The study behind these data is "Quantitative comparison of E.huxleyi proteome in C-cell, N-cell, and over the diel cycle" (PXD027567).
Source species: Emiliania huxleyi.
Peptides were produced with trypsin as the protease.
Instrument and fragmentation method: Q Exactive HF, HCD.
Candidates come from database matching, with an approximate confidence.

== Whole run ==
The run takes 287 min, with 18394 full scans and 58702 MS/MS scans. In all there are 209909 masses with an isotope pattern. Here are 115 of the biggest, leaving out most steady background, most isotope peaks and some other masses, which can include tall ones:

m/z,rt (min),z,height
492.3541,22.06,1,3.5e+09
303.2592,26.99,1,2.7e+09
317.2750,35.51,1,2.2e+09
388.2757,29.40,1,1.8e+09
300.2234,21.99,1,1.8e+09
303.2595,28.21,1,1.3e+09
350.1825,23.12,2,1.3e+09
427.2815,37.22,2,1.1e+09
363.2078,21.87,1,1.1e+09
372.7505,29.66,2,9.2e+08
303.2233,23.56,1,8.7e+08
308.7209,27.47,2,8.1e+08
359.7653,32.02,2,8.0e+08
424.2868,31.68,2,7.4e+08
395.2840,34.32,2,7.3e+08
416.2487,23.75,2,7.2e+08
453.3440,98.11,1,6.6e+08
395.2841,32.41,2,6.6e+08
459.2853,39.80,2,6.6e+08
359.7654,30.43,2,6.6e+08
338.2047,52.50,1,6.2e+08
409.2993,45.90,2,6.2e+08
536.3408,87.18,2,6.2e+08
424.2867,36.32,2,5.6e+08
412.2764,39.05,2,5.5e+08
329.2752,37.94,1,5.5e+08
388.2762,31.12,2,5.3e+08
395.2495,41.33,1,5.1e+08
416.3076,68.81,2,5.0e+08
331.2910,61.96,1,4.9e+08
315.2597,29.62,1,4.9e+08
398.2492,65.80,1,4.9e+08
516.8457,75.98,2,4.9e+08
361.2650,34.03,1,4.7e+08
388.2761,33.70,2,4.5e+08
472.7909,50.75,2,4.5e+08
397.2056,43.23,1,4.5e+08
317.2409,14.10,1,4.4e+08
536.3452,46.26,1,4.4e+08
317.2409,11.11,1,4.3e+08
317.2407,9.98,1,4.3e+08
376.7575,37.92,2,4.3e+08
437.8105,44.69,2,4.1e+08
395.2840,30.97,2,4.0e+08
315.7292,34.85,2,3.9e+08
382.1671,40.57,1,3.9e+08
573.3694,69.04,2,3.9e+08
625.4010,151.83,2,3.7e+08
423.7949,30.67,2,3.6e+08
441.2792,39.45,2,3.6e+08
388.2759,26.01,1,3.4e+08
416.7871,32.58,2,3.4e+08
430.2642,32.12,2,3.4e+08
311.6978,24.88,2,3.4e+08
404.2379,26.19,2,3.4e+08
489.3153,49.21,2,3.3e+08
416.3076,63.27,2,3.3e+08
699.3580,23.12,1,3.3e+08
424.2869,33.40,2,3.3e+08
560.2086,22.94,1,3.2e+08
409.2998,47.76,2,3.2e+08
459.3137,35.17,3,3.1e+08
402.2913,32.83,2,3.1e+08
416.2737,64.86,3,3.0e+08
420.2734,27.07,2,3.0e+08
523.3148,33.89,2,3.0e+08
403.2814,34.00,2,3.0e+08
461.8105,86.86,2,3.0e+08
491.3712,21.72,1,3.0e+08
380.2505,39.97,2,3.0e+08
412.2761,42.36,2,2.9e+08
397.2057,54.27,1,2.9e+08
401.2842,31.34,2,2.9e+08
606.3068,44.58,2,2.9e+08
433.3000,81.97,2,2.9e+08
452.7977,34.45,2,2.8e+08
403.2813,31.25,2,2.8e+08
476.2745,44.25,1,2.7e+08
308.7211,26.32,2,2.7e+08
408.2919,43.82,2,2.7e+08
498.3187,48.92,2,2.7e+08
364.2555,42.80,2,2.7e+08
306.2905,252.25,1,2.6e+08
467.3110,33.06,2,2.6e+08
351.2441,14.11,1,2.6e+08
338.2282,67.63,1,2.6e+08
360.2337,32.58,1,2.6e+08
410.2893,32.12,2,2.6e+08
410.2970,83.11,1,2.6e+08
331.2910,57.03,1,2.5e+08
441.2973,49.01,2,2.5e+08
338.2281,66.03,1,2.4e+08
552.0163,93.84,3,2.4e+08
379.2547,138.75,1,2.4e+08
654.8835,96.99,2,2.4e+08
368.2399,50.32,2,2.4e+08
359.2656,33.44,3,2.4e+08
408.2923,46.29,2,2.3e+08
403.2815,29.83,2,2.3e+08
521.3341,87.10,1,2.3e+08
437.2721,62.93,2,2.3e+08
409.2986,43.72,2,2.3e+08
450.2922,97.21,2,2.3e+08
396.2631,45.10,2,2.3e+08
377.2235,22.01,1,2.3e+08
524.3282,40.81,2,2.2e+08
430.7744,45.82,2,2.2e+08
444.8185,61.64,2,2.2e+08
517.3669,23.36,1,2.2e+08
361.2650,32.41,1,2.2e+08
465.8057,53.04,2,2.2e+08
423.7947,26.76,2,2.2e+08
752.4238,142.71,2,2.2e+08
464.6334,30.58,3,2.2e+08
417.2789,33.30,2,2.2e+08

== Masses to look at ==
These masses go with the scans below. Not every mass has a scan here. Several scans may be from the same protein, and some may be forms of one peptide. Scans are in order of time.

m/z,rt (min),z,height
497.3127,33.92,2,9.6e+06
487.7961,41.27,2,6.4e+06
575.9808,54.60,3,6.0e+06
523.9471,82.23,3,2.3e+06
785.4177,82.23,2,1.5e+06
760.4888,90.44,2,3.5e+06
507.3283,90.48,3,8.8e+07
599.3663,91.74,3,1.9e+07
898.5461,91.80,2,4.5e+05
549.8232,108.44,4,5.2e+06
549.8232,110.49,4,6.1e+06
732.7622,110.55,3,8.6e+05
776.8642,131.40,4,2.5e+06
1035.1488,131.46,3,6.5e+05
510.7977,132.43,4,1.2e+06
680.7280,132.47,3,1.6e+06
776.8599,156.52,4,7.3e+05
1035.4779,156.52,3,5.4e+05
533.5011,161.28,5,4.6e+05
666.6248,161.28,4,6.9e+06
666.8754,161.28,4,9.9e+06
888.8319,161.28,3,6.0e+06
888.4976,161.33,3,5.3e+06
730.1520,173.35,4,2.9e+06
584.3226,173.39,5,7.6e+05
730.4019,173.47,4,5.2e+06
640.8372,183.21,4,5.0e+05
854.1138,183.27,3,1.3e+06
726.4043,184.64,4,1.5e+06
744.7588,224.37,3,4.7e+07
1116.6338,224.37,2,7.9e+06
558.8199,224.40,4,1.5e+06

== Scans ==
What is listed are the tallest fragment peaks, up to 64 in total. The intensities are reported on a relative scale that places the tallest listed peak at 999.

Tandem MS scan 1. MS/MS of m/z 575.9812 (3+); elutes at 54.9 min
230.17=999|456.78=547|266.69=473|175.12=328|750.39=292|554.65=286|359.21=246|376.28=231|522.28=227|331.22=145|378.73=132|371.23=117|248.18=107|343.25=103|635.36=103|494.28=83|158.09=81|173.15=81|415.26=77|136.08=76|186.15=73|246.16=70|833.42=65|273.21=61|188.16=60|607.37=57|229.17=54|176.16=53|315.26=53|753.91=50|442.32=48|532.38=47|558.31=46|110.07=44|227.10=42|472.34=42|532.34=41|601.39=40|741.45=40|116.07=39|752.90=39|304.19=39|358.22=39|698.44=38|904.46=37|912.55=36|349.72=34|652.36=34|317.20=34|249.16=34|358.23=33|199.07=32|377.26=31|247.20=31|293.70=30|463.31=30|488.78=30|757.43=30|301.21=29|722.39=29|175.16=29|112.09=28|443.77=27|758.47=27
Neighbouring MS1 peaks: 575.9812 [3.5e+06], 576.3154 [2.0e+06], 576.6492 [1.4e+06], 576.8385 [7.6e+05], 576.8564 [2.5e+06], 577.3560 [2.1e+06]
Rank 1: [TMT6plex]-EYIDM[Oxidation]APEK[TMT6plex]R (confidence 99%)
Source protein: Protein disulfide-isomerase-like protein EhSep2 (SEP2, Q50KB1)
Fragment ions: y1 = 175.12, y2 = 532.38, y2(2+) = 266.69, y4 = 758.47, y5(2+) = 415.26, y6(2+) = 488.78, b1 = 359.21, b2 = 522.28, b3 = 635.36, b4 = 750.39, y1-17 = 158.09, y4-17 = 741.45, y4-17(2+) = 371.23, y6-64 = 912.55, y6-64(2+) = 456.78, b5-64 = 833.42, b6-64 = 904.46, a2 = 494.28, a3 = 607.37, a4 = 722.39, p-64(3+) = 554.65, imm R-17 = 112.09, imm Y = 136.08, intact tag = 230.17

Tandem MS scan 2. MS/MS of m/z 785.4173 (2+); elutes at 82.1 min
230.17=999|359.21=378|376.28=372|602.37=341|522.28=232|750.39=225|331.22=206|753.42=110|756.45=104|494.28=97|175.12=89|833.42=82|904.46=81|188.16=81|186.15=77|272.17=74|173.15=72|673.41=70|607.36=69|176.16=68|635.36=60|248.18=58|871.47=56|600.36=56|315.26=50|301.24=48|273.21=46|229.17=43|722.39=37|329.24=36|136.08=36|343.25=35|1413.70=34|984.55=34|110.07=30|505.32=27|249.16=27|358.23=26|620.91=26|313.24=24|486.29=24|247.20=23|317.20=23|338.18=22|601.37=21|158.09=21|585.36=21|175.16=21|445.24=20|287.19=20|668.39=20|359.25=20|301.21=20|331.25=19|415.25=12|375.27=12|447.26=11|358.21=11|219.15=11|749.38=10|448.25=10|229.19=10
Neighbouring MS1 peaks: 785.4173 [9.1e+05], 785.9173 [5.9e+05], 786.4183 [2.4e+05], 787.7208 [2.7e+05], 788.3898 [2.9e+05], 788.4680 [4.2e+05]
Compared with scan 1, the neutral mass is about 156.10 Da lighter. Shared peaks include that scan's b1, b2, b3 and b4. Shifted by that mass: scan 1's y2 to 376.28 (y1 here), y4 to 602.37 (y3 here).
Rank 1: [TMT6plex]-EYIDM[Oxidation]APEK[TMT6plex] (confidence 99%)
Source protein: Protein disulfide-isomerase-like protein EhSep2 (SEP2, Q50KB1)
Fragment ions: y1 = 376.28, y2 = 505.32, y3 = 602.37, y4 = 673.41, b1 = 359.21, b2 = 522.28, b3 = 635.36, b4 = 750.39, y1-17 = 359.25, y5-64 = 756.45, y6-64 = 871.47, y7-64 = 984.55, b5-64 = 833.42, b6-64 = 904.46, a1 = 331.22, a2 = 494.28, a3 = 607.36, a4 = 722.39, p-64(2+) = 753.42, imm Y = 136.08, intact tag = 230.17

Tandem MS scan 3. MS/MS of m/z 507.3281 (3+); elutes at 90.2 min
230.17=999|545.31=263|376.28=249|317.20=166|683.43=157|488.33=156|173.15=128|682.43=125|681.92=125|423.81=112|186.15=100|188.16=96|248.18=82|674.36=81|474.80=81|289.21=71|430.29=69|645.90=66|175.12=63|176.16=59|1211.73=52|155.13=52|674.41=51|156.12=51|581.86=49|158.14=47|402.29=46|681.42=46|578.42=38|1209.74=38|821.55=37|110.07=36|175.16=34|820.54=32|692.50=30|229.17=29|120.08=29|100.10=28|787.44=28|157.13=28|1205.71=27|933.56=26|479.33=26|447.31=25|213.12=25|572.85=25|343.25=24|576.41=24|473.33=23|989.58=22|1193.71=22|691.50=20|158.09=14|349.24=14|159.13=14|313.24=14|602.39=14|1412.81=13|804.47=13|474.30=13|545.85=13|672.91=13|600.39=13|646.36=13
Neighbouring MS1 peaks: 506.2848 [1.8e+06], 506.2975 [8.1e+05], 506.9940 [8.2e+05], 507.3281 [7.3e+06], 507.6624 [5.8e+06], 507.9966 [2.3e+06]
Rank 1: [TMT6plex]-SLDELK[TMT6plex]K[TMT6plex] (confidence 98%)
Source protein: Protein disulfide-isomerase-like protein EhSep2 (SEP2, Q50KB1)
Fragment ions: y1 = 376.28, y3(2+) = 423.81, y4(2+) = 488.33, y5(2+) = 545.85, y6(2+) = 602.39, b1 = 317.20, b2 = 430.29, b3 = 545.31, b4 = 674.36, b5 = 787.44, b6(2+) = 572.85, y4-18(2+) = 479.33, a1 = 289.21, a2 = 402.29, a4 = 646.36, int. ELK[TMT6plex] = 600.39, intact tag = 230.17

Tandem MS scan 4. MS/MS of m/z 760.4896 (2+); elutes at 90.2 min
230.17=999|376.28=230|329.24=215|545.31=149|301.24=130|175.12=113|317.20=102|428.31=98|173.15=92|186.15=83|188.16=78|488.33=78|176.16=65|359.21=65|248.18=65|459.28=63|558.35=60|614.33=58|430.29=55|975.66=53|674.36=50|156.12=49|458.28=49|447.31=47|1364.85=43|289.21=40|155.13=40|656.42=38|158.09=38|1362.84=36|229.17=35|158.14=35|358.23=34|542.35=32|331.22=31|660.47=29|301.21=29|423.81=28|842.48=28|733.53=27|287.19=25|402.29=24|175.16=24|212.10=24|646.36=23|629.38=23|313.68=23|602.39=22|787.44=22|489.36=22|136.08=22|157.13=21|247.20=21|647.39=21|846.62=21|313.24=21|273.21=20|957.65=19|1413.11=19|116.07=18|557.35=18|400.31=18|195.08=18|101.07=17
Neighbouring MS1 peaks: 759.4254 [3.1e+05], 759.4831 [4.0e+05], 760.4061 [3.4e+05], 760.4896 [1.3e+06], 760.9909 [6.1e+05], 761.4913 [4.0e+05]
Same neutral mass as scan 3, in a different charge state and at about the same time. The peaks in common include scan 3's b1, b2, b3, b4, b5, y1, y4(2+) and y6(2+).
Rank 1: [TMT6plex]-SLDELK[TMT6plex]K[TMT6plex] (confidence 98%)
Source protein: Protein disulfide-isomerase-like protein EhSep2 (SEP2, Q50KB1)
Fragment ions: y1 = 376.28, y2 = 733.53, y3 = 846.62, y4 = 975.66, y4(2+) = 488.33, y6(2+) = 602.39, b1 = 317.20, b2 = 430.29, b3 = 545.31, b4 = 674.36, b5 = 787.44, y4-18 = 957.65, a1 = 289.21, a2 = 402.29, a4 = 646.36, intact tag = 230.17

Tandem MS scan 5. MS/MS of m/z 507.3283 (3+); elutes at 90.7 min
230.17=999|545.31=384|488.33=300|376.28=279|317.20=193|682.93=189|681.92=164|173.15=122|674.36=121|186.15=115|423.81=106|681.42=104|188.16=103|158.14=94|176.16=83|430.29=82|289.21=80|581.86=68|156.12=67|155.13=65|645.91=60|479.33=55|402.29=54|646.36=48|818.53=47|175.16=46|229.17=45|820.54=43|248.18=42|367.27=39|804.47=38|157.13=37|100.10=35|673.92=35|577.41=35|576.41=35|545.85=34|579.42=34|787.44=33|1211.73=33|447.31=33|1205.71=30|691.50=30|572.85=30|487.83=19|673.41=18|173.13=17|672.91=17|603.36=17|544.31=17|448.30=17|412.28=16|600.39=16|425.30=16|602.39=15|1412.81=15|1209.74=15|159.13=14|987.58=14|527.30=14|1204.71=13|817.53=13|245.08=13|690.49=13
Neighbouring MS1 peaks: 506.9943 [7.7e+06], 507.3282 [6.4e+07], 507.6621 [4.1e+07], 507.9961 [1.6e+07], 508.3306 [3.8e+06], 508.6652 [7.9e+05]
The same precursor as scan 3. Recurring here: scan 3's b4, b5, b6(2+), y1, y3(2+), y4(2+), y5(2+) and y6(2+).
Rank 1: [TMT6plex]-SLDELK[TMT6plex]K[TMT6plex] (confidence 98%)
Source protein: Protein disulfide-isomerase-like protein EhSep2 (SEP2, Q50KB1)
Fragment ions: y1 = 376.28, y2(2+) = 367.27, y3(2+) = 423.81, y4(2+) = 488.33, y5(2+) = 545.85, y6(2+) = 602.39, b1 = 317.20, b2 = 430.29, b3 = 545.31, b4 = 674.36, b5 = 787.44, b6(2+) = 572.85, y4-18(2+) = 479.33, b2-18 = 412.28, b3-18 = 527.30, a1 = 289.21, a2 = 402.29, a4 = 646.36, int. ELK[TMT6plex] = 600.39, intact tag = 230.17

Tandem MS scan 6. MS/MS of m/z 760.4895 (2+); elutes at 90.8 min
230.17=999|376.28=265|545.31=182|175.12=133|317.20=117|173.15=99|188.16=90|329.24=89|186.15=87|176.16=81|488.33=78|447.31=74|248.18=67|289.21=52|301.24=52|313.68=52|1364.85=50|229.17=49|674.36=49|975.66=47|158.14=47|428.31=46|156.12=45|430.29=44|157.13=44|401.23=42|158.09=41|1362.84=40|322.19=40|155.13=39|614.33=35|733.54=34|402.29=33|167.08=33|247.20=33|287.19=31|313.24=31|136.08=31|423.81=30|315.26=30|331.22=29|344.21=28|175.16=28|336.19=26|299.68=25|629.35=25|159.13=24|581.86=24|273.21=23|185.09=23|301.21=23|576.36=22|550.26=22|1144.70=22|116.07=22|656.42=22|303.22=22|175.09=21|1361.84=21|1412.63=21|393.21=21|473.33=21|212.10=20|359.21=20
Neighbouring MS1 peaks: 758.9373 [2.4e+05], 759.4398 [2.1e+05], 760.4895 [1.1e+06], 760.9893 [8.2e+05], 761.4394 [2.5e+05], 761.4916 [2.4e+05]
The same precursor as scan 4. Shared peaks include that scan's b1, b2, b3, b4, y1, y2, y4 and y4(2+).
Rank 1: [TMT6plex]-SLDELK[TMT6plex]K[TMT6plex] (confidence 98%)
Source protein: Protein disulfide-isomerase-like protein EhSep2 (SEP2, Q50KB1)
Fragment ions: y1 = 376.28, y2 = 733.54, y4 = 975.66, y4(2+) = 488.33, b1 = 317.20, b2 = 430.29, b3 = 545.31, b4 = 674.36, b6 = 1144.70, a1 = 289.21, a2 = 402.29, intact tag = 230.17

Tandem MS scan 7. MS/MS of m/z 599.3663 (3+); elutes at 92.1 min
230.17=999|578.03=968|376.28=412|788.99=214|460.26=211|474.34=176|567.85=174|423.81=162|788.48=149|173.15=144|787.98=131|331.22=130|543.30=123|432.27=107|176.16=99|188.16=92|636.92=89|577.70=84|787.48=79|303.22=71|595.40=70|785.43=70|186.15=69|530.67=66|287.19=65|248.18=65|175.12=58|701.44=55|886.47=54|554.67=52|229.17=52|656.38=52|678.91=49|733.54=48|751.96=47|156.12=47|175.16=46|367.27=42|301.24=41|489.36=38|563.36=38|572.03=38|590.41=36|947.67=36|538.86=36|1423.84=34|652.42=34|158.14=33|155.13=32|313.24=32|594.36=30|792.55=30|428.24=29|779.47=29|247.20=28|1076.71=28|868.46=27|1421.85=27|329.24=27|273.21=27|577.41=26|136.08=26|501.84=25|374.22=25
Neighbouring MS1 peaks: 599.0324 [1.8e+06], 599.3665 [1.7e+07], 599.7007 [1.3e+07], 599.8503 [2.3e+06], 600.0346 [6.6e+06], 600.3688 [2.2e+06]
Rank 1: [TMT6plex]-TEM[Oxidation]LETLK[TMT6plex]K[TMT6plex] (confidence 99%)
Source protein: Protein disulfide-isomerase-like protein EhSep2 (SEP2, Q50KB1)
Fragment ions: y1 = 376.28, y2 = 733.54, y2(2+) = 367.27, y3(2+) = 423.81, y4 = 947.67, y4(2+) = 474.34, y5 = 1076.71, y5(2+) = 538.86, y6(2+) = 595.40, b1 = 331.22, b2 = 460.26, b3-64 = 543.30, b4-64 = 656.38, b5-64 = 785.43, b6-64 = 886.47, a1 = 303.22, a2 = 432.27, p-64(3+) = 578.03, int. ETLK[TMT6plex] = 701.44, intact tag = 230.17

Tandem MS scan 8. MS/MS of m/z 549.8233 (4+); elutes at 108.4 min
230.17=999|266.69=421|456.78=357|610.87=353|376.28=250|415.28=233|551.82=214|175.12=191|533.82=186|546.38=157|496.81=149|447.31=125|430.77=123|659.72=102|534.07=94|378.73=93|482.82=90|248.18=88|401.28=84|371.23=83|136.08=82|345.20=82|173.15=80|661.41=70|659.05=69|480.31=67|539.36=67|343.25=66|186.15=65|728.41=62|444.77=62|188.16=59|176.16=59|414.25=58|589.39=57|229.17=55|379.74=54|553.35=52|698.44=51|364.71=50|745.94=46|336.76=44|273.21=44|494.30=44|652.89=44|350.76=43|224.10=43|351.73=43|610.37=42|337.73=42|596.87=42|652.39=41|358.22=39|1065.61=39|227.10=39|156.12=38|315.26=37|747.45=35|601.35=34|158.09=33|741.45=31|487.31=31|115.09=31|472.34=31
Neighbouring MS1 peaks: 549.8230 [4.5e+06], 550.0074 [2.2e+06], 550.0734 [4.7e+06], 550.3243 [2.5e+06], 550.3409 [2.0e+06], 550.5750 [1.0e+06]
Rank 1: [TMT6plex]-LK[TMT6plex]EYIDM[Oxidation]APEK[TMT6plex]R (confidence 99%)
Source protein: Protein disulfide-isomerase-like protein EhSep2 (SEP2, Q50KB1)
Fragment ions: y1 = 175.12, y2(2+) = 266.69, y4(2+) = 379.74, b1 = 343.25, b2(2+) = 350.76, b3(2+) = 415.28, b4(2+) = 496.81, b5(2+) = 553.35, b6(2+) = 610.87, y1-17 = 158.09, y4-17 = 741.45, y4-17(2+) = 371.23, a1 = 315.26, p-64(4+) = 533.82, imm Y = 136.08, intact tag = 230.17, p-64(4+) iso1 = 534.07

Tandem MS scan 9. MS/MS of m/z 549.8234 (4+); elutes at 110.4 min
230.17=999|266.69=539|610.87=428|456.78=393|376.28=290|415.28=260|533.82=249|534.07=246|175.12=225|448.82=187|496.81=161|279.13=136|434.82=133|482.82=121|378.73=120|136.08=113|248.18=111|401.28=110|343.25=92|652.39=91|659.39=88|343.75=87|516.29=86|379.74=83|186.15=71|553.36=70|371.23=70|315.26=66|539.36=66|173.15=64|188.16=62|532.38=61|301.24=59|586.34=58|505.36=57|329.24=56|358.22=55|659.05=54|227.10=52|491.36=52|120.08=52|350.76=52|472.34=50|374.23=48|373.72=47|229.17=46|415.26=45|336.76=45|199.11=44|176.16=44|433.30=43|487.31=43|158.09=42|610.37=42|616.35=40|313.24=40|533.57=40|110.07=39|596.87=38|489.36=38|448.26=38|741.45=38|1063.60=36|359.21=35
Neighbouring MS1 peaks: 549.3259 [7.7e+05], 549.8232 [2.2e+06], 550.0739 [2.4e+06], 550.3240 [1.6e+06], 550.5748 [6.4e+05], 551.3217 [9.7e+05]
Same precursor as scan 8, but 2 min later. Recurring here: scan 8's b2(2+), b3(2+), b4(2+), b5(2+), b6(2+), y1, y2(2+) and y4(2+).
Rank 1: [TMT6plex]-LK[TMT6plex]EYIDM[Oxidation]APEK[TMT6plex]R (confidence 99%)
Source protein: Protein disulfide-isomerase-like protein EhSep2 (SEP2, Q50KB1)
Fragment ions: y1 = 175.12, y2 = 532.38, y2(2+) = 266.69, y4(2+) = 379.74, y5(2+) = 415.26, b1 = 343.25, b2(2+) = 350.76, b3(2+) = 415.28, b4(2+) = 496.81, b5(2+) = 553.36, b6(2+) = 610.87, y1-17 = 158.09, y4-17 = 741.45, y4-17(2+) = 371.23, a1 = 315.26, p-64(4+) = 533.82, imm Y = 136.08, intact tag = 230.17, p-64(4+) iso1 = 534.07

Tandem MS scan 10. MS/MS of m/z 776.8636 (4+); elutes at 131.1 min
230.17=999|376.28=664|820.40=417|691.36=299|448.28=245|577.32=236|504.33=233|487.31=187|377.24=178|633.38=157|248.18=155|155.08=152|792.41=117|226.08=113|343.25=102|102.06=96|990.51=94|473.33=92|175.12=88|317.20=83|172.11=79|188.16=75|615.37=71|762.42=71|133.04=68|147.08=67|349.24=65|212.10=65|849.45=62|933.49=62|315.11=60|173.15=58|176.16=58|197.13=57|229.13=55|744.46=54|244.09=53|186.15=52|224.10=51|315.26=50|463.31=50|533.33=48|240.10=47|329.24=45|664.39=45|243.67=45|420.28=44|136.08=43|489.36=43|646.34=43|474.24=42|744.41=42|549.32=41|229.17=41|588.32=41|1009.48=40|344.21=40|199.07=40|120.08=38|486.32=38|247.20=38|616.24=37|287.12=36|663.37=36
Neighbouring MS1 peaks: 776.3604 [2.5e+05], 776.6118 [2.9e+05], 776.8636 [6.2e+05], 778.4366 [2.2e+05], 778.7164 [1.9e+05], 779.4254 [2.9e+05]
Rank 1: [TMT6plex]-FAENELGPGC[Carbamidomethyl]SVDLM[Oxidation]DNC[Carbamidomethyl]SEEQK[TMT6plex] picked at isotope +1 (confidence 65%); or [TMT6plex]-FAENELGP[Oxidation]GC[Carbamidomethyl]SVDLMDNC[Carbamidomethyl]SEEQK[TMT6plex] picked at isotope +1 (confidence 20%)
These differ only in where the modification sits.
Source protein: Protein disulfide-isomerase-like protein EhSep2 (SEP2, Q50KB1)
Fragment ions for the leading candidate: y1 = 376.28, y2 = 504.33, y3 = 633.38, y4 = 762.42, y5 = 849.45, y6 = 1009.48, b1 = 377.24, b2 = 448.28, b3 = 577.32, b4 = 691.36, b5 = 820.40, b6 = 933.49, b7 = 990.51, y2-18 = 486.32, y2-17 = 487.31, y3-18 = 615.37, y4-18 = 744.41, a1 = 349.24, a2 = 420.28, a3 = 549.32, a4 = 663.37, a5 = 792.41, int. GP = 155.08, int. GPG = 212.10, int. EN-18 = 226.08, int. EN = 244.09, int. PGC[Carbamidomethyl] = 315.11, int. PGC[Carbamidomethyl]SVD = 616.24, imm E = 102.06, imm F = 120.08, imm C(cam) = 133.04, intact tag = 230.17

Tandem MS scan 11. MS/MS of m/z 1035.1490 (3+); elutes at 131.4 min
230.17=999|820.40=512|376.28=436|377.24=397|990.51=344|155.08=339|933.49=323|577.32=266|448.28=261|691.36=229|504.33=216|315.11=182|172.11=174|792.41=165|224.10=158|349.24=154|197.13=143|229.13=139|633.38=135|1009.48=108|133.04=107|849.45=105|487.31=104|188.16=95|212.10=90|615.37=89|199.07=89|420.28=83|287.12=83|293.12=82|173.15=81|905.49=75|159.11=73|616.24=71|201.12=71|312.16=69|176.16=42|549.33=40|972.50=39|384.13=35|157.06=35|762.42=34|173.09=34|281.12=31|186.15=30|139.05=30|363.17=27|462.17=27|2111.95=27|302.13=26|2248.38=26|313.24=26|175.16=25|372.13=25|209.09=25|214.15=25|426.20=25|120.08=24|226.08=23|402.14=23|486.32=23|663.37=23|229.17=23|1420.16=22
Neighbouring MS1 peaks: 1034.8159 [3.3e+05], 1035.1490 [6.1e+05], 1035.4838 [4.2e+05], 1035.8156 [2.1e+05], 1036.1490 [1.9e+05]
Rank 1: [TMT6plex]-FAENELGPGC[Carbamidomethyl]SVDLM[Oxidation]DNC[Carbamidomethyl]SEEQK[TMT6plex] (confidence 75%); or [TMT6plex]-FAENELGP[Oxidation]GC[Carbamidomethyl]SVDLMDNC[Carbamidomethyl]SEEQK[TMT6plex] (confidence 10%)
These differ only in where the modification sits.
Source protein: Protein disulfide-isomerase-like protein EhSep2 (SEP2, Q50KB1)
Fragment ions for the leading candidate: y1 = 376.28, y2 = 504.33, y3 = 633.38, y4 = 762.42, y5 = 849.45, y6 = 1009.48, b1 = 377.24, b2 = 448.28, b3 = 577.32, b4 = 691.36, b5 = 820.40, b6 = 933.49, b7 = 990.51, y2-18 = 486.32, y2-17 = 487.31, y3-18 = 615.37, b7-18 = 972.50, a1 = 349.24, a2 = 420.28, a3 = 549.33, a4 = 663.37, a5 = 792.41, a6 = 905.49, int. GP = 155.08, int. GPG = 212.10, int. SVD = 302.13, int. PGC[Carbamidomethyl] = 315.11, int. GPGC[Carbamidomethyl] = 372.13, int. PGC[Carbamidomethyl]S = 402.14, int. C[Carbamidomethyl]SVD = 462.17, int. PGC[Carbamidomethyl]SVD = 616.24, imm F = 120.08, imm C(cam) = 133.04, intact tag = 230.17

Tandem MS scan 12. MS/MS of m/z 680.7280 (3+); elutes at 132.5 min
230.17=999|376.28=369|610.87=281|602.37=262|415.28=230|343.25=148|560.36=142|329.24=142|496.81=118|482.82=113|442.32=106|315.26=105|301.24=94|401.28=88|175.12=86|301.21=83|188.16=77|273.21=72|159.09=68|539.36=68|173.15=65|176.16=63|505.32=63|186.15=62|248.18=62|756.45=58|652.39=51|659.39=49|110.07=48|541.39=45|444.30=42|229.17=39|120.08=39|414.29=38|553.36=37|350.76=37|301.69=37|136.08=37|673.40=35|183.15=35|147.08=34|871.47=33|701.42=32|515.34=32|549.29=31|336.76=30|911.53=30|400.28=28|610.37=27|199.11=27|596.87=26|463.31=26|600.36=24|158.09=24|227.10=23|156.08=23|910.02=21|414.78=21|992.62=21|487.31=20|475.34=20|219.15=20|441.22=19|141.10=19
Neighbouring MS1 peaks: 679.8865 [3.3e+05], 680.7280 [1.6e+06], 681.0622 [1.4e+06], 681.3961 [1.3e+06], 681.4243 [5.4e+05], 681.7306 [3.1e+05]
Against scan 8, this peptide measures about 156.10 Da lighter. Recurring here: that scan's b1, b2(2+), b3(2+), b4(2+), b5(2+) and b6(2+). Moved by the same mass, divided by the ion's charge: scan 8's y4(2+) to 301.69 (y3(2+) here).
Rank 1: [TMT6plex]-LK[TMT6plex]EYIDM[Oxidation]APEK[TMT6plex] (confidence 99%)
Source protein: Protein disulfide-isomerase-like protein EhSep2 (SEP2, Q50KB1)
Fragment ions: y1 = 376.28, y2 = 505.32, y3 = 602.37, y3(2+) = 301.69, y4 = 673.40, b1 = 343.25, b2(2+) = 350.76, b3(2+) = 415.28, b4 = 992.62, b4(2+) = 496.81, b5(2+) = 553.36, b6(2+) = 610.87, y2-18 = 487.31, y5-64 = 756.45, y6-64 = 871.47, a1 = 315.26, p-64(3+) = 659.39, imm Y = 136.08, intact tag = 230.17

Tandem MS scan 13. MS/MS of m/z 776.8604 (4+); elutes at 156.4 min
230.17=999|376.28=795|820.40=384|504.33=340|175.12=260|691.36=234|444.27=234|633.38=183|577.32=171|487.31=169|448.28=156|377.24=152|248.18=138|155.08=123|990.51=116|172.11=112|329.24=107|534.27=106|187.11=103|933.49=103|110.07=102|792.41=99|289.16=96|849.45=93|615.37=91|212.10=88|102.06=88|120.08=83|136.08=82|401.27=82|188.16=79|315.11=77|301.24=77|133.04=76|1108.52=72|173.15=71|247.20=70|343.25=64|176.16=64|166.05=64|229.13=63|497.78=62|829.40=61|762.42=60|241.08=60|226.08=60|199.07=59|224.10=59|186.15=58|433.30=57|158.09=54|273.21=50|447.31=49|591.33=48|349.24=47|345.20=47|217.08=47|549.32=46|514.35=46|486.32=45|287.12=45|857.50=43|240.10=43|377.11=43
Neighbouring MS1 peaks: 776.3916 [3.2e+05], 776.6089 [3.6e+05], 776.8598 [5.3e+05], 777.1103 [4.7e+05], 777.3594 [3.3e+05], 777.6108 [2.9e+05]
Rank 1: [TMT6plex]-FAENELGPGC[Carbamidomethyl]SVDLM[Oxidation]DNC[Carbamidomethyl]SEEQK[TMT6plex] picked at isotope +1 (confidence 70%); or [TMT6plex]-FAENELGP[Oxidation]GC[Carbamidomethyl]SVDLMDNC[Carbamidomethyl]SEEQK[TMT6plex] picked at isotope +1 (confidence 25%)
These differ only in where the modification sits.
Source protein: Protein disulfide-isomerase-like protein EhSep2 (SEP2, Q50KB1)
Fragment ions for the leading candidate: y1 = 376.28, y2 = 504.33, y3 = 633.38, y4 = 762.42, y5 = 849.45, b1 = 377.24, b2 = 448.28, b3 = 577.32, b4 = 691.36, b5 = 820.40, b6 = 933.49, b7 = 990.51, y2-18 = 486.32, y2-17 = 487.31, y3-18 = 615.37, a1 = 349.24, a3 = 549.32, a5 = 792.41, int. GP = 155.08, int. SV = 187.11, int. SE-18 = 199.07, int. GPG = 212.10, int. SE = 217.08, int. PGC[Carbamidomethyl] = 315.11, int. M[Oxidation]DN = 377.11, imm E = 102.06, imm F = 120.08, imm C(cam) = 133.04, intact tag = 230.17

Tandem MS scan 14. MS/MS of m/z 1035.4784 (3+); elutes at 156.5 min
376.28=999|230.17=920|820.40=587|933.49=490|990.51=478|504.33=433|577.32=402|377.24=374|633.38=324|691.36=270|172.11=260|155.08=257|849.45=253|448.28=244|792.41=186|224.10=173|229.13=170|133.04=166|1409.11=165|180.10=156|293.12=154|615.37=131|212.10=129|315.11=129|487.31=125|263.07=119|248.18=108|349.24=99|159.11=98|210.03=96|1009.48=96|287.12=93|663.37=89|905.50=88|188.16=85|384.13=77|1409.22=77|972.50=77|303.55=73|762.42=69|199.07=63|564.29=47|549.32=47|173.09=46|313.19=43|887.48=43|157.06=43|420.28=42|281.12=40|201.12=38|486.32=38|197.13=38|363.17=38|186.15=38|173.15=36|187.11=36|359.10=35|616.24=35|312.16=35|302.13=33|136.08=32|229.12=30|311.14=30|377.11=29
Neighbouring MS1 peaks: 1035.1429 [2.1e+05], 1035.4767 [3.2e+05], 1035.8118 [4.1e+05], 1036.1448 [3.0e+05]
Rank 1: [TMT6plex]-FAENELGPGC[Carbamidomethyl]SVDLM[Oxidation]DNC[Carbamidomethyl]SEEQK[TMT6plex] picked at isotope +1 (confidence 90%); or [TMT6plex]-FAENELGP[Oxidation]GC[Carbamidomethyl]SVDLMDNC[Carbamidomethyl]SEEQK[TMT6plex] picked at isotope +1 (confidence 10%)
These differ only in where the modification sits.
Source protein: Protein disulfide-isomerase-like protein EhSep2 (SEP2, Q50KB1)
Fragment ions for the leading candidate: y1 = 376.28, y2 = 504.33, y3 = 633.38, y4 = 762.42, y5 = 849.45, y6 = 1009.48, b1 = 377.24, b2 = 448.28, b3 = 577.32, b4 = 691.36, b5 = 820.40, b6 = 933.49, b7 = 990.51, y2-18 = 486.32, y2-17 = 487.31, y3-18 = 615.37, b7-18 = 972.50, a1 = 349.24, a2 = 420.28, a3 = 549.32, a4 = 663.37, a5 = 792.41, a6 = 905.50, int. GP = 155.08, int. SV-28 = 159.11, int. SV = 187.11, int. DL-28 = 201.12, int. GPG = 212.10, int. DL = 229.12, int. M[Oxidation]D = 263.07, int. SVD = 302.13, int. PGC[Carbamidomethyl] = 315.11, int. M[Oxidation]DN = 377.11, int. PGC[Carbamidomethyl]SVD = 616.24, imm C(cam) = 133.04, intact tag = 230.17

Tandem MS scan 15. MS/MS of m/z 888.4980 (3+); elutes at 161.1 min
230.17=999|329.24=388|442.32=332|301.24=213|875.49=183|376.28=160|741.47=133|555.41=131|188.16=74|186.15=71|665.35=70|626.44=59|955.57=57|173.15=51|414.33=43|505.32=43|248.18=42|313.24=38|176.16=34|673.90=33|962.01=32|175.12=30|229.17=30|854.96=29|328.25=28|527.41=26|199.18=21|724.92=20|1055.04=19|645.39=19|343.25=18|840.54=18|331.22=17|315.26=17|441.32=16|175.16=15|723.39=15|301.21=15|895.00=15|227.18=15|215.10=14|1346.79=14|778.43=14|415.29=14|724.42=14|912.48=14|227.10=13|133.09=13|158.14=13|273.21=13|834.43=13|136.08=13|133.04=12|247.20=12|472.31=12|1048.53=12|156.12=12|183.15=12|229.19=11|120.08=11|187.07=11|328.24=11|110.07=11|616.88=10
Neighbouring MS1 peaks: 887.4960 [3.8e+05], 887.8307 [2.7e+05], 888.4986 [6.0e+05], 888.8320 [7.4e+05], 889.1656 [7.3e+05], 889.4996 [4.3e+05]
Rank 1: [TMT6plex]-VLIADVDC[Carbamidomethyl]TTGGK[TMT6plex]PLC[Carbamidomethyl]EK[TMT6plex] (confidence 99%)
Source protein: Protein disulfide-isomerase-like protein EhSep2 (SEP2, Q50KB1)
Fragment ions: y1 = 376.28, y2 = 505.32, y3 = 665.35, y4 = 778.43, y5 = 875.49, y6(2+) = 616.88, y7(2+) = 645.39, y8 = 1346.79, y8(2+) = 673.90, y9(2+) = 724.42, y11(2+) = 854.96, y12(2+) = 912.48, y13(2+) = 962.01, y15(2+) = 1055.04, b1 = 329.24, b2 = 442.32, b3 = 555.41, b4 = 626.44, b5 = 741.47, b6 = 840.54, b7 = 955.57, b13(2+) = 895.00, a1 = 301.24, a2 = 414.33, a3 = 527.41, int. AD = 187.07, int. LI-28 = 199.18, int. DV = 215.10, int. LI = 227.18, int. GK[TMT6plex] = 415.29, int. GGK[TMT6plex] = 472.31, imm C(cam) = 133.04, intact tag = 230.17, y9(2+) iso1 = 724.92

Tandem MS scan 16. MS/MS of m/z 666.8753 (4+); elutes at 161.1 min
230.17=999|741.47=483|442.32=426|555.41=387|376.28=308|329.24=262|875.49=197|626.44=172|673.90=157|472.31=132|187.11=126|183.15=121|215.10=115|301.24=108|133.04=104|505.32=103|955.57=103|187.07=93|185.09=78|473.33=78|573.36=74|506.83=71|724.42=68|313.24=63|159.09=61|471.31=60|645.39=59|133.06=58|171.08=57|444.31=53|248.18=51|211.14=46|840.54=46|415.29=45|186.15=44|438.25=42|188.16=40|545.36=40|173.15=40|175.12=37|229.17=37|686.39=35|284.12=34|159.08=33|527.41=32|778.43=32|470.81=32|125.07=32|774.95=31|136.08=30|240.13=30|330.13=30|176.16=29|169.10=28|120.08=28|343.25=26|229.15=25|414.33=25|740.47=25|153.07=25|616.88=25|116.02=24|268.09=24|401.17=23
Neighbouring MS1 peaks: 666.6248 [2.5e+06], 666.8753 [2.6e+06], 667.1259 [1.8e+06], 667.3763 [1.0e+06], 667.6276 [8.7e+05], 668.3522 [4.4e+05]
Rank 1: [TMT6plex]-VLIADVDC[Carbamidomethyl]TTGGK[TMT6plex]PLC[Carbamidomethyl]EK[TMT6plex] picked at isotope +1 (confidence 99%)
Source protein: Protein disulfide-isomerase-like protein EhSep2 (SEP2, Q50KB1)
Fragment ions: y1 = 376.28, y2 = 505.32, y4 = 778.43, y5 = 875.49, y5(2+) = 438.25, y6(2+) = 616.88, y7(2+) = 645.39, y8(2+) = 673.90, y9(2+) = 724.42, y10(2+) = 774.95, b1 = 329.24, b2 = 442.32, b3 = 555.41, b4 = 626.44, b5 = 741.47, b6 = 840.54, b7 = 955.57, a1 = 301.24, a2 = 414.33, a3 = 527.41, int. TG = 159.08, int. PL-28 = 183.15, int. AD = 187.07, int. DV-28 = 187.11, int. PL = 211.14, int. DV = 215.10, int. DVD = 330.13, int. ADVD = 401.17, int. GK[TMT6plex] = 415.29, int. GGK[TMT6plex] = 472.31, int. TGGK[TMT6plex] = 573.36, imm C(cam) = 133.04, intact tag = 230.17

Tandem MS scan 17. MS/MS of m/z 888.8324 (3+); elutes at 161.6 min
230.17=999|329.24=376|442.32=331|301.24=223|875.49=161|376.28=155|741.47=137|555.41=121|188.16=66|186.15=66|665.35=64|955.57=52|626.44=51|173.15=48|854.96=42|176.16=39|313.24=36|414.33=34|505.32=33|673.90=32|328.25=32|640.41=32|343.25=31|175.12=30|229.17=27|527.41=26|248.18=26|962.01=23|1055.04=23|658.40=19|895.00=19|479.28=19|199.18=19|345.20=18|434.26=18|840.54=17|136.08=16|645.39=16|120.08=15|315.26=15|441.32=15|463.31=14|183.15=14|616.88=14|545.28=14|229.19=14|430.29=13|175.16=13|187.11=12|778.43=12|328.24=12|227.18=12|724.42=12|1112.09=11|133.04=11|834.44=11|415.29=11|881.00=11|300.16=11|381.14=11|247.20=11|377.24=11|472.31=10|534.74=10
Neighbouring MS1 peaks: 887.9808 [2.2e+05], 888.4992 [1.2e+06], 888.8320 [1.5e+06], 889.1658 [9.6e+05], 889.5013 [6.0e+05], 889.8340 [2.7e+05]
Rank 1: [TMT6plex]-VLIADVDC[Carbamidomethyl]TTGGK[TMT6plex]PLC[Carbamidomethyl]EK[TMT6plex] picked at isotope +1 (confidence 99%)
Source protein: Protein disulfide-isomerase-like protein EhSep2 (SEP2, Q50KB1)
Fragment ions: y1 = 376.28, y2 = 505.32, y3 = 665.35, y4 = 778.43, y5 = 875.49, y6(2+) = 616.88, y7(2+) = 645.39, y8(2+) = 673.90, y9(2+) = 724.42, y11(2+) = 854.96, y13(2+) = 962.01, y15(2+) = 1055.04, b1 = 329.24, b2 = 442.32, b3 = 555.41, b4 = 626.44, b5 = 741.47, b6 = 840.54, b7 = 955.57, b13(2+) = 895.00, a1 = 301.24, a2 = 414.33, a3 = 527.41, int. LI-28 = 199.18, int. LI = 227.18, int. IAD = 300.16, int. GK[TMT6plex] = 415.29, int. GGK[TMT6plex] = 472.31, imm C(cam) = 133.04, intact tag = 230.17

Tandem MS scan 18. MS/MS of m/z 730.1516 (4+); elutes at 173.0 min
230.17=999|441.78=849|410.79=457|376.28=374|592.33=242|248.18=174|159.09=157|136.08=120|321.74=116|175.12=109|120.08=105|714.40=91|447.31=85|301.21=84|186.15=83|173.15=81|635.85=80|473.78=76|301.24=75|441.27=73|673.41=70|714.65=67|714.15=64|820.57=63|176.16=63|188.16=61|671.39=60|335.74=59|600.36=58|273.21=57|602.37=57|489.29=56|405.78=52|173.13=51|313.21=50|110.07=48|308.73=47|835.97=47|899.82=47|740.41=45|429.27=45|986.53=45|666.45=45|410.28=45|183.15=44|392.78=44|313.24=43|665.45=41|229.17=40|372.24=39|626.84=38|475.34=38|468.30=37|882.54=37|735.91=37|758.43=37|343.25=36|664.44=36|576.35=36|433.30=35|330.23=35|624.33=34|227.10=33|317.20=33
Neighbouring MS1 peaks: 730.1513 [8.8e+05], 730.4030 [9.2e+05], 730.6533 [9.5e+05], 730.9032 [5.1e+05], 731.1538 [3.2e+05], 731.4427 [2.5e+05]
Rank 1: [TMT6plex]-M[Oxidation]K[TMT6plex]PDWDSLASTFEDSK[TMT6plex]K[TMT6plex] (confidence 90%)
Source protein: Protein disulfide-isomerase-like protein EhSep2 (SEP2, Q50KB1)
Fragment ions: y1 = 376.28, y3 = 820.57, y3(2+) = 410.79, y4(2+) = 468.30, y9(2+) = 735.91, y11(2+) = 835.97, y13(2+) = 986.53, b4(2+) = 473.78, b6(2+) = 624.33, b4-64 = 882.54, p-64(4+) = 714.15, imm F = 120.08, imm W = 159.09, intact tag = 230.17, p-64(4+) iso1 = 714.40, p-64(4+) iso2 = 714.65

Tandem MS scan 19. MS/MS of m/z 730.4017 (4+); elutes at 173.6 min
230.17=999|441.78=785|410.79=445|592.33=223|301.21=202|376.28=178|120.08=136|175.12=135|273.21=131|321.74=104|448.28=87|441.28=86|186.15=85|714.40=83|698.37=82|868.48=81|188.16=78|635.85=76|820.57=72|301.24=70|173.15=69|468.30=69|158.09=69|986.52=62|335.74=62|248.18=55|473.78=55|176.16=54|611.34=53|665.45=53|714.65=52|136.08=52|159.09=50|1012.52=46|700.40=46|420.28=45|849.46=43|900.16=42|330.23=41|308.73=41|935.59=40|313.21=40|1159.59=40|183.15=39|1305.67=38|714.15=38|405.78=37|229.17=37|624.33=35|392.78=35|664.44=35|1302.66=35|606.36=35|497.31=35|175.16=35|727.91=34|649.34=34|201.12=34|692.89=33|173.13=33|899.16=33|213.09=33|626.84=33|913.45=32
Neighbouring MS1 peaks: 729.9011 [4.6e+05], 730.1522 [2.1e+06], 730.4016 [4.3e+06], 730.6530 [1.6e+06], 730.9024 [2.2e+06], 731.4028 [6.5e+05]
Rank 1: [TMT6plex]-M[Oxidation]K[TMT6plex]PDWDSLASTFEDSK[TMT6plex]K[TMT6plex] picked at isotope +1 (confidence 85%); or another sequence or form (confidence 15%)
Source protein: Protein disulfide-isomerase-like protein EhSep2 (SEP2, Q50KB1)
Fragment ions: y1 = 376.28, y3 = 820.57, y3(2+) = 410.79, y4 = 935.59, y4(2+) = 468.30, y6(2+) = 606.36, y8(2+) = 700.40, y13(2+) = 986.52, b4(2+) = 473.78, b6(2+) = 624.33, p-64(4+) = 714.15, imm F = 120.08, imm W = 159.09, intact tag = 230.17, p-64(4+) iso1 = 714.40, p-64(4+) iso2 = 714.65

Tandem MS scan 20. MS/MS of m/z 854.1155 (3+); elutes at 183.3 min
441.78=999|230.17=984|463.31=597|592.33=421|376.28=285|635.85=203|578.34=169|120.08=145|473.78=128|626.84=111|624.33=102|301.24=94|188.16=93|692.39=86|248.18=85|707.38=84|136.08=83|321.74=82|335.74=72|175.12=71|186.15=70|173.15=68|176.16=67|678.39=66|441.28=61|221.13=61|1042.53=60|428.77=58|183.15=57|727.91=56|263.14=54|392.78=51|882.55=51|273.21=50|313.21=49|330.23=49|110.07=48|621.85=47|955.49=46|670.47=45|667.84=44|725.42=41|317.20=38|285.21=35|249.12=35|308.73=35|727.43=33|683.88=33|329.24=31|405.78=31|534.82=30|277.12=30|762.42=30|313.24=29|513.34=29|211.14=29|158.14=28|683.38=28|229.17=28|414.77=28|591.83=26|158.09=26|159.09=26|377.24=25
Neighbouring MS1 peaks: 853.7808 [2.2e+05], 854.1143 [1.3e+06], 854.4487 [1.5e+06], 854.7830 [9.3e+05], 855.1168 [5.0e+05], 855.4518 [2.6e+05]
Relative to scan 18, this peptide measures about 357.25 Da lighter. Recurring here: that scan's b4(2+), b6(2+) and y1. Moved by the same mass: that scan's y3 to 463.31 (y2 here).
Rank 1: [TMT6plex]-M[Oxidation]K[TMT6plex]PDWDSLASTFEDSK[TMT6plex] (confidence 98%)
Source protein: Protein disulfide-isomerase-like protein EhSep2 (SEP2, Q50KB1)
Fragment ions: y1 = 376.28, y2 = 463.31, y3 = 578.34, y4 = 707.38, y6 = 955.49, y7 = 1042.53, b4(2+) = 473.78, b6(2+) = 624.33, b7(2+) = 667.84, b2-64 = 670.47, b4-64 = 882.55, imm F = 120.08, imm W = 159.09, intact tag = 230.17

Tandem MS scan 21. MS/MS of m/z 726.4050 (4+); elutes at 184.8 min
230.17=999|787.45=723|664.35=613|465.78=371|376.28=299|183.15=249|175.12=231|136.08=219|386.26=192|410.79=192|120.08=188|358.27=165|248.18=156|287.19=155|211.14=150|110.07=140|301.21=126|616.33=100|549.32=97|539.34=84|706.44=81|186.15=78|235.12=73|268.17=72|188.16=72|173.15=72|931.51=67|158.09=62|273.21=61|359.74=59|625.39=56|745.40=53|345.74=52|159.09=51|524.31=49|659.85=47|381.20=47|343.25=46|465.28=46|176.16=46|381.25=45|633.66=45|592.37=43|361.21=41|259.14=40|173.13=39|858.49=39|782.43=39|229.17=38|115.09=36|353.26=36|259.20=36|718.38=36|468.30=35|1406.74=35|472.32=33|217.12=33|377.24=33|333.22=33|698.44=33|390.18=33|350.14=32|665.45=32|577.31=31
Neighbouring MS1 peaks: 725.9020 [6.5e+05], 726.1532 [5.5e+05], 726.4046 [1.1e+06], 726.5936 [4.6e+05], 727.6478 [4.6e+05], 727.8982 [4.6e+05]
Rank 1: [TMT6plex]-MK[TMT6plex]PDWDSLASTFEDSK[TMT6plex]K[TMT6plex] picked at isotope +1 (confidence 99%)
Source protein: Protein disulfide-isomerase-like protein EhSep2 (SEP2, Q50KB1)
Fragment ions: y1 = 376.28, y3(2+) = 410.79, y4(2+) = 468.30, b1 = 361.21, b2(2+) = 359.74, b4(2+) = 465.78, b6(2+) = 616.33, b7(2+) = 659.85, y1-18 = 358.27, y5-17(2+) = 524.31, a1 = 333.22, imm F = 120.08, imm W = 159.09, intact tag = 230.17

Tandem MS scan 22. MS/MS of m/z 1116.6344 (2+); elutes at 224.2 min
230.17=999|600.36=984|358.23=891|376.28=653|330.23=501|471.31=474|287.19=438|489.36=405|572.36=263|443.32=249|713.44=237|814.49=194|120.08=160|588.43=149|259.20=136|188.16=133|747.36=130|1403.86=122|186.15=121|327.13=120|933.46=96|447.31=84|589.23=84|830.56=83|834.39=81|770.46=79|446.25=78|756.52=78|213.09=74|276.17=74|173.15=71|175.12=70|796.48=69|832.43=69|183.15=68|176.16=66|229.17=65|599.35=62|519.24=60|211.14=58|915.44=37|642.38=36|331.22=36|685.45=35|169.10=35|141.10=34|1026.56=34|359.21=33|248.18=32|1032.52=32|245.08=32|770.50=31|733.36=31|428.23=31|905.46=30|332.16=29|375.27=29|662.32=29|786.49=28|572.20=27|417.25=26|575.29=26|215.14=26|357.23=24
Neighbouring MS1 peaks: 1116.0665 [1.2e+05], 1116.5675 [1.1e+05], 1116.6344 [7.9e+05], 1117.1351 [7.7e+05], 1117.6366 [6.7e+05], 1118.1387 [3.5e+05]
Rank 1: [TMT6plex]-GAIELTPDNFDELVLK[TMT6plex] (confidence 99%)
Source protein: Protein disulfide-isomerase-like protein EhSep2 (SEP2, Q50KB1)
Fragment ions: y1 = 376.28, y2 = 489.36, y3 = 588.43, y5 = 830.56, b1 = 287.19, b2 = 358.23, b3 = 471.31, b4 = 600.36, b5 = 713.44, b6 = 814.49, b8 = 1026.56, b6-18 = 796.48, a1 = 259.20, a2 = 330.23, a3 = 443.32, a4 = 572.36, a5 = 685.45, a6 = 786.49, int. PD = 213.09, int. LT = 215.14, int. DE = 245.08, int. PDN = 327.13, int. PDNFD = 589.23, imm F = 120.08, intact tag = 230.17

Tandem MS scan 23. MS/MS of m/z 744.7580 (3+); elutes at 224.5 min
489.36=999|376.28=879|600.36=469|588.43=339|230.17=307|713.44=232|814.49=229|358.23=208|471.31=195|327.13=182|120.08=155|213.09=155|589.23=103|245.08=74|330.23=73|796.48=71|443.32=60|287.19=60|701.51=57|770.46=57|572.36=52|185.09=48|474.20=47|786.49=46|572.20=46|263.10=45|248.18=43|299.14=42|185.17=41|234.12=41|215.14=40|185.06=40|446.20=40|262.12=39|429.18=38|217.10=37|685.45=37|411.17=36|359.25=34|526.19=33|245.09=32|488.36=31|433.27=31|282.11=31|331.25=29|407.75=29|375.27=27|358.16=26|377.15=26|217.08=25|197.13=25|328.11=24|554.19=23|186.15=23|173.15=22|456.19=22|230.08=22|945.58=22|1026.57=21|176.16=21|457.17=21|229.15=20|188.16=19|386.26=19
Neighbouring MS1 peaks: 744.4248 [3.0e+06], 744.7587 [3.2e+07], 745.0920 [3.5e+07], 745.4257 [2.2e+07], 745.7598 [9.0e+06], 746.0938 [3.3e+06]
Same neutral mass as scan 22, in a different charge state and at about the same time. The peaks in common include scan 22's b3, b4, b5, b6, b8, y1, y2 and y3.
Rank 1: [TMT6plex]-GAIELTPDNFDELVLK[TMT6plex] (confidence 99%)
Source protein: Protein disulfide-isomerase-like protein EhSep2 (SEP2, Q50KB1)
Fragment ions: y1 = 376.28, y2 = 489.36, y3 = 588.43, y4 = 701.51, y6 = 945.58, b1 = 287.19, b2 = 358.23, b3 = 471.31, b4 = 600.36, b5 = 713.44, b6 = 814.49, b8 = 1026.57, y1-17 = 359.25, b6-18 = 796.48, a2 = 330.23, a3 = 443.32, a4 = 572.36, a5 = 685.45, a6 = 786.49, int. PD-28 = 185.09, int. LT-18 = 197.13, int. PD = 213.09, int. LT = 215.14, int. DE-28 = 217.08, int. DN = 230.08, int. NF-28 = 234.12, int. DE = 245.08, int. NF = 262.12, int. FD = 263.10, int. PDN = 327.13, int. DEL = 358.16, int. DNF = 377.15, int. PDNF = 474.20, int. PDNFD = 589.23, imm F = 120.08, intact tag = 230.17

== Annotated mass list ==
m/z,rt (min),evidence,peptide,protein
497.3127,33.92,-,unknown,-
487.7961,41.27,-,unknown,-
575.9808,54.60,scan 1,[TMT6plex]-EYIDM[Oxidation]APEK[TMT6plex]R,SEP2
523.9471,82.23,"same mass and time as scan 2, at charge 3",[TMT6plex]-EYIDM[Oxidation]APEK[TMT6plex],SEP2
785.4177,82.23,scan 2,[TMT6plex]-EYIDM[Oxidation]APEK[TMT6plex],SEP2
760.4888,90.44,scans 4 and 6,[TMT6plex]-SLDELK[TMT6plex]K[TMT6plex],SEP2
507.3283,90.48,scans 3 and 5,[TMT6plex]-SLDELK[TMT6plex]K[TMT6plex],SEP2
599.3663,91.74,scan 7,[TMT6plex]-TEM[Oxidation]LETLK[TMT6plex]K[TMT6plex],SEP2
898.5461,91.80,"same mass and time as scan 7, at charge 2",[TMT6plex]-TEM[Oxidation]LETLK[TMT6plex]K[TMT6plex],SEP2
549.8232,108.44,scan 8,[TMT6plex]-LK[TMT6plex]EYIDM[Oxidation]APEK[TMT6plex]R,SEP2
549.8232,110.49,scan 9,[TMT6plex]-LK[TMT6plex]EYIDM[Oxidation]APEK[TMT6plex]R,SEP2
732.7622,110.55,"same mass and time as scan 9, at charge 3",[TMT6plex]-LK[TMT6plex]EYIDM[Oxidation]APEK[TMT6plex]R,SEP2
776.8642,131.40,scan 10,[TMT6plex]-FAENELGPGC[Carbamidomethyl]SVDLM[Oxidation]DNC[Carbamidomethyl]SEEQK[TMT6plex] picked at isotope +1 (site uncertain),SEP2
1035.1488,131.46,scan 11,[TMT6plex]-FAENELGPGC[Carbamidomethyl]SVDLM[Oxidation]DNC[Carbamidomethyl]SEEQK[TMT6plex] (site uncertain),SEP2
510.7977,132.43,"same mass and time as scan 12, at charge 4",[TMT6plex]-LK[TMT6plex]EYIDM[Oxidation]APEK[TMT6plex],SEP2
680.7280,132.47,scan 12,[TMT6plex]-LK[TMT6plex]EYIDM[Oxidation]APEK[TMT6plex],SEP2
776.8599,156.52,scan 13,[TMT6plex]-FAENELGPGC[Carbamidomethyl]SVDLM[Oxidation]DNC[Carbamidomethyl]SEEQK[TMT6plex] picked at isotope +1 (site uncertain),SEP2
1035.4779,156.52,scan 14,[TMT6plex]-FAENELGPGC[Carbamidomethyl]SVDLM[Oxidation]DNC[Carbamidomethyl]SEEQK[TMT6plex] picked at isotope +1 (site uncertain),SEP2
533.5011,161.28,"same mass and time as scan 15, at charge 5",[TMT6plex]-VLIADVDC[Carbamidomethyl]TTGGK[TMT6plex]PLC[Carbamidomethyl]EK[TMT6plex],SEP2
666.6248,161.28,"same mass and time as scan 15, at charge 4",[TMT6plex]-VLIADVDC[Carbamidomethyl]TTGGK[TMT6plex]PLC[Carbamidomethyl]EK[TMT6plex],SEP2
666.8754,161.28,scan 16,[TMT6plex]-VLIADVDC[Carbamidomethyl]TTGGK[TMT6plex]PLC[Carbamidomethyl]EK[TMT6plex] picked at isotope +1,SEP2
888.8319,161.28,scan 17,[TMT6plex]-VLIADVDC[Carbamidomethyl]TTGGK[TMT6plex]PLC[Carbamidomethyl]EK[TMT6plex] picked at isotope +1,SEP2
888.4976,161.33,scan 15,[TMT6plex]-VLIADVDC[Carbamidomethyl]TTGGK[TMT6plex]PLC[Carbamidomethyl]EK[TMT6plex],SEP2
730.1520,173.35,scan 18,[TMT6plex]-M[Oxidation]K[TMT6plex]PDWDSLASTFEDSK[TMT6plex]K[TMT6plex],SEP2
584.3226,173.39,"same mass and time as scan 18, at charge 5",[TMT6plex]-M[Oxidation]K[TMT6plex]PDWDSLASTFEDSK[TMT6plex]K[TMT6plex],SEP2
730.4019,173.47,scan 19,[TMT6plex]-M[Oxidation]K[TMT6plex]PDWDSLASTFEDSK[TMT6plex]K[TMT6plex] picked at isotope +1,SEP2
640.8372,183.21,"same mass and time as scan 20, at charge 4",[TMT6plex]-M[Oxidation]K[TMT6plex]PDWDSLASTFEDSK[TMT6plex],SEP2
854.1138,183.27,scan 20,[TMT6plex]-M[Oxidation]K[TMT6plex]PDWDSLASTFEDSK[TMT6plex],SEP2
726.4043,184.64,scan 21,[TMT6plex]-MK[TMT6plex]PDWDSLASTFEDSK[TMT6plex]K[TMT6plex] picked at isotope +1,SEP2
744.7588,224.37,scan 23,[TMT6plex]-GAIELTPDNFDELVLK[TMT6plex],SEP2
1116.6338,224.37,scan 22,[TMT6plex]-GAIELTPDNFDELVLK[TMT6plex],SEP2
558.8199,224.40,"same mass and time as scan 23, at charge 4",[TMT6plex]-GAIELTPDNFDELVLK[TMT6plex],SEP2

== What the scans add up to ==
- Scans 1, 2, 3, 4, 5, 6, 7, 8, 9, 10, 11, 12, 13, 14, 15, 16, 17, 18, 19, 20, 21, 22 and 23: 11 peptides of Protein disulfide-isomerase-like protein EhSep2 (SEP2, Q50KB1). These scans cover residues 18-33, 53-87, 114-143 and 146-166 of its 223 residues.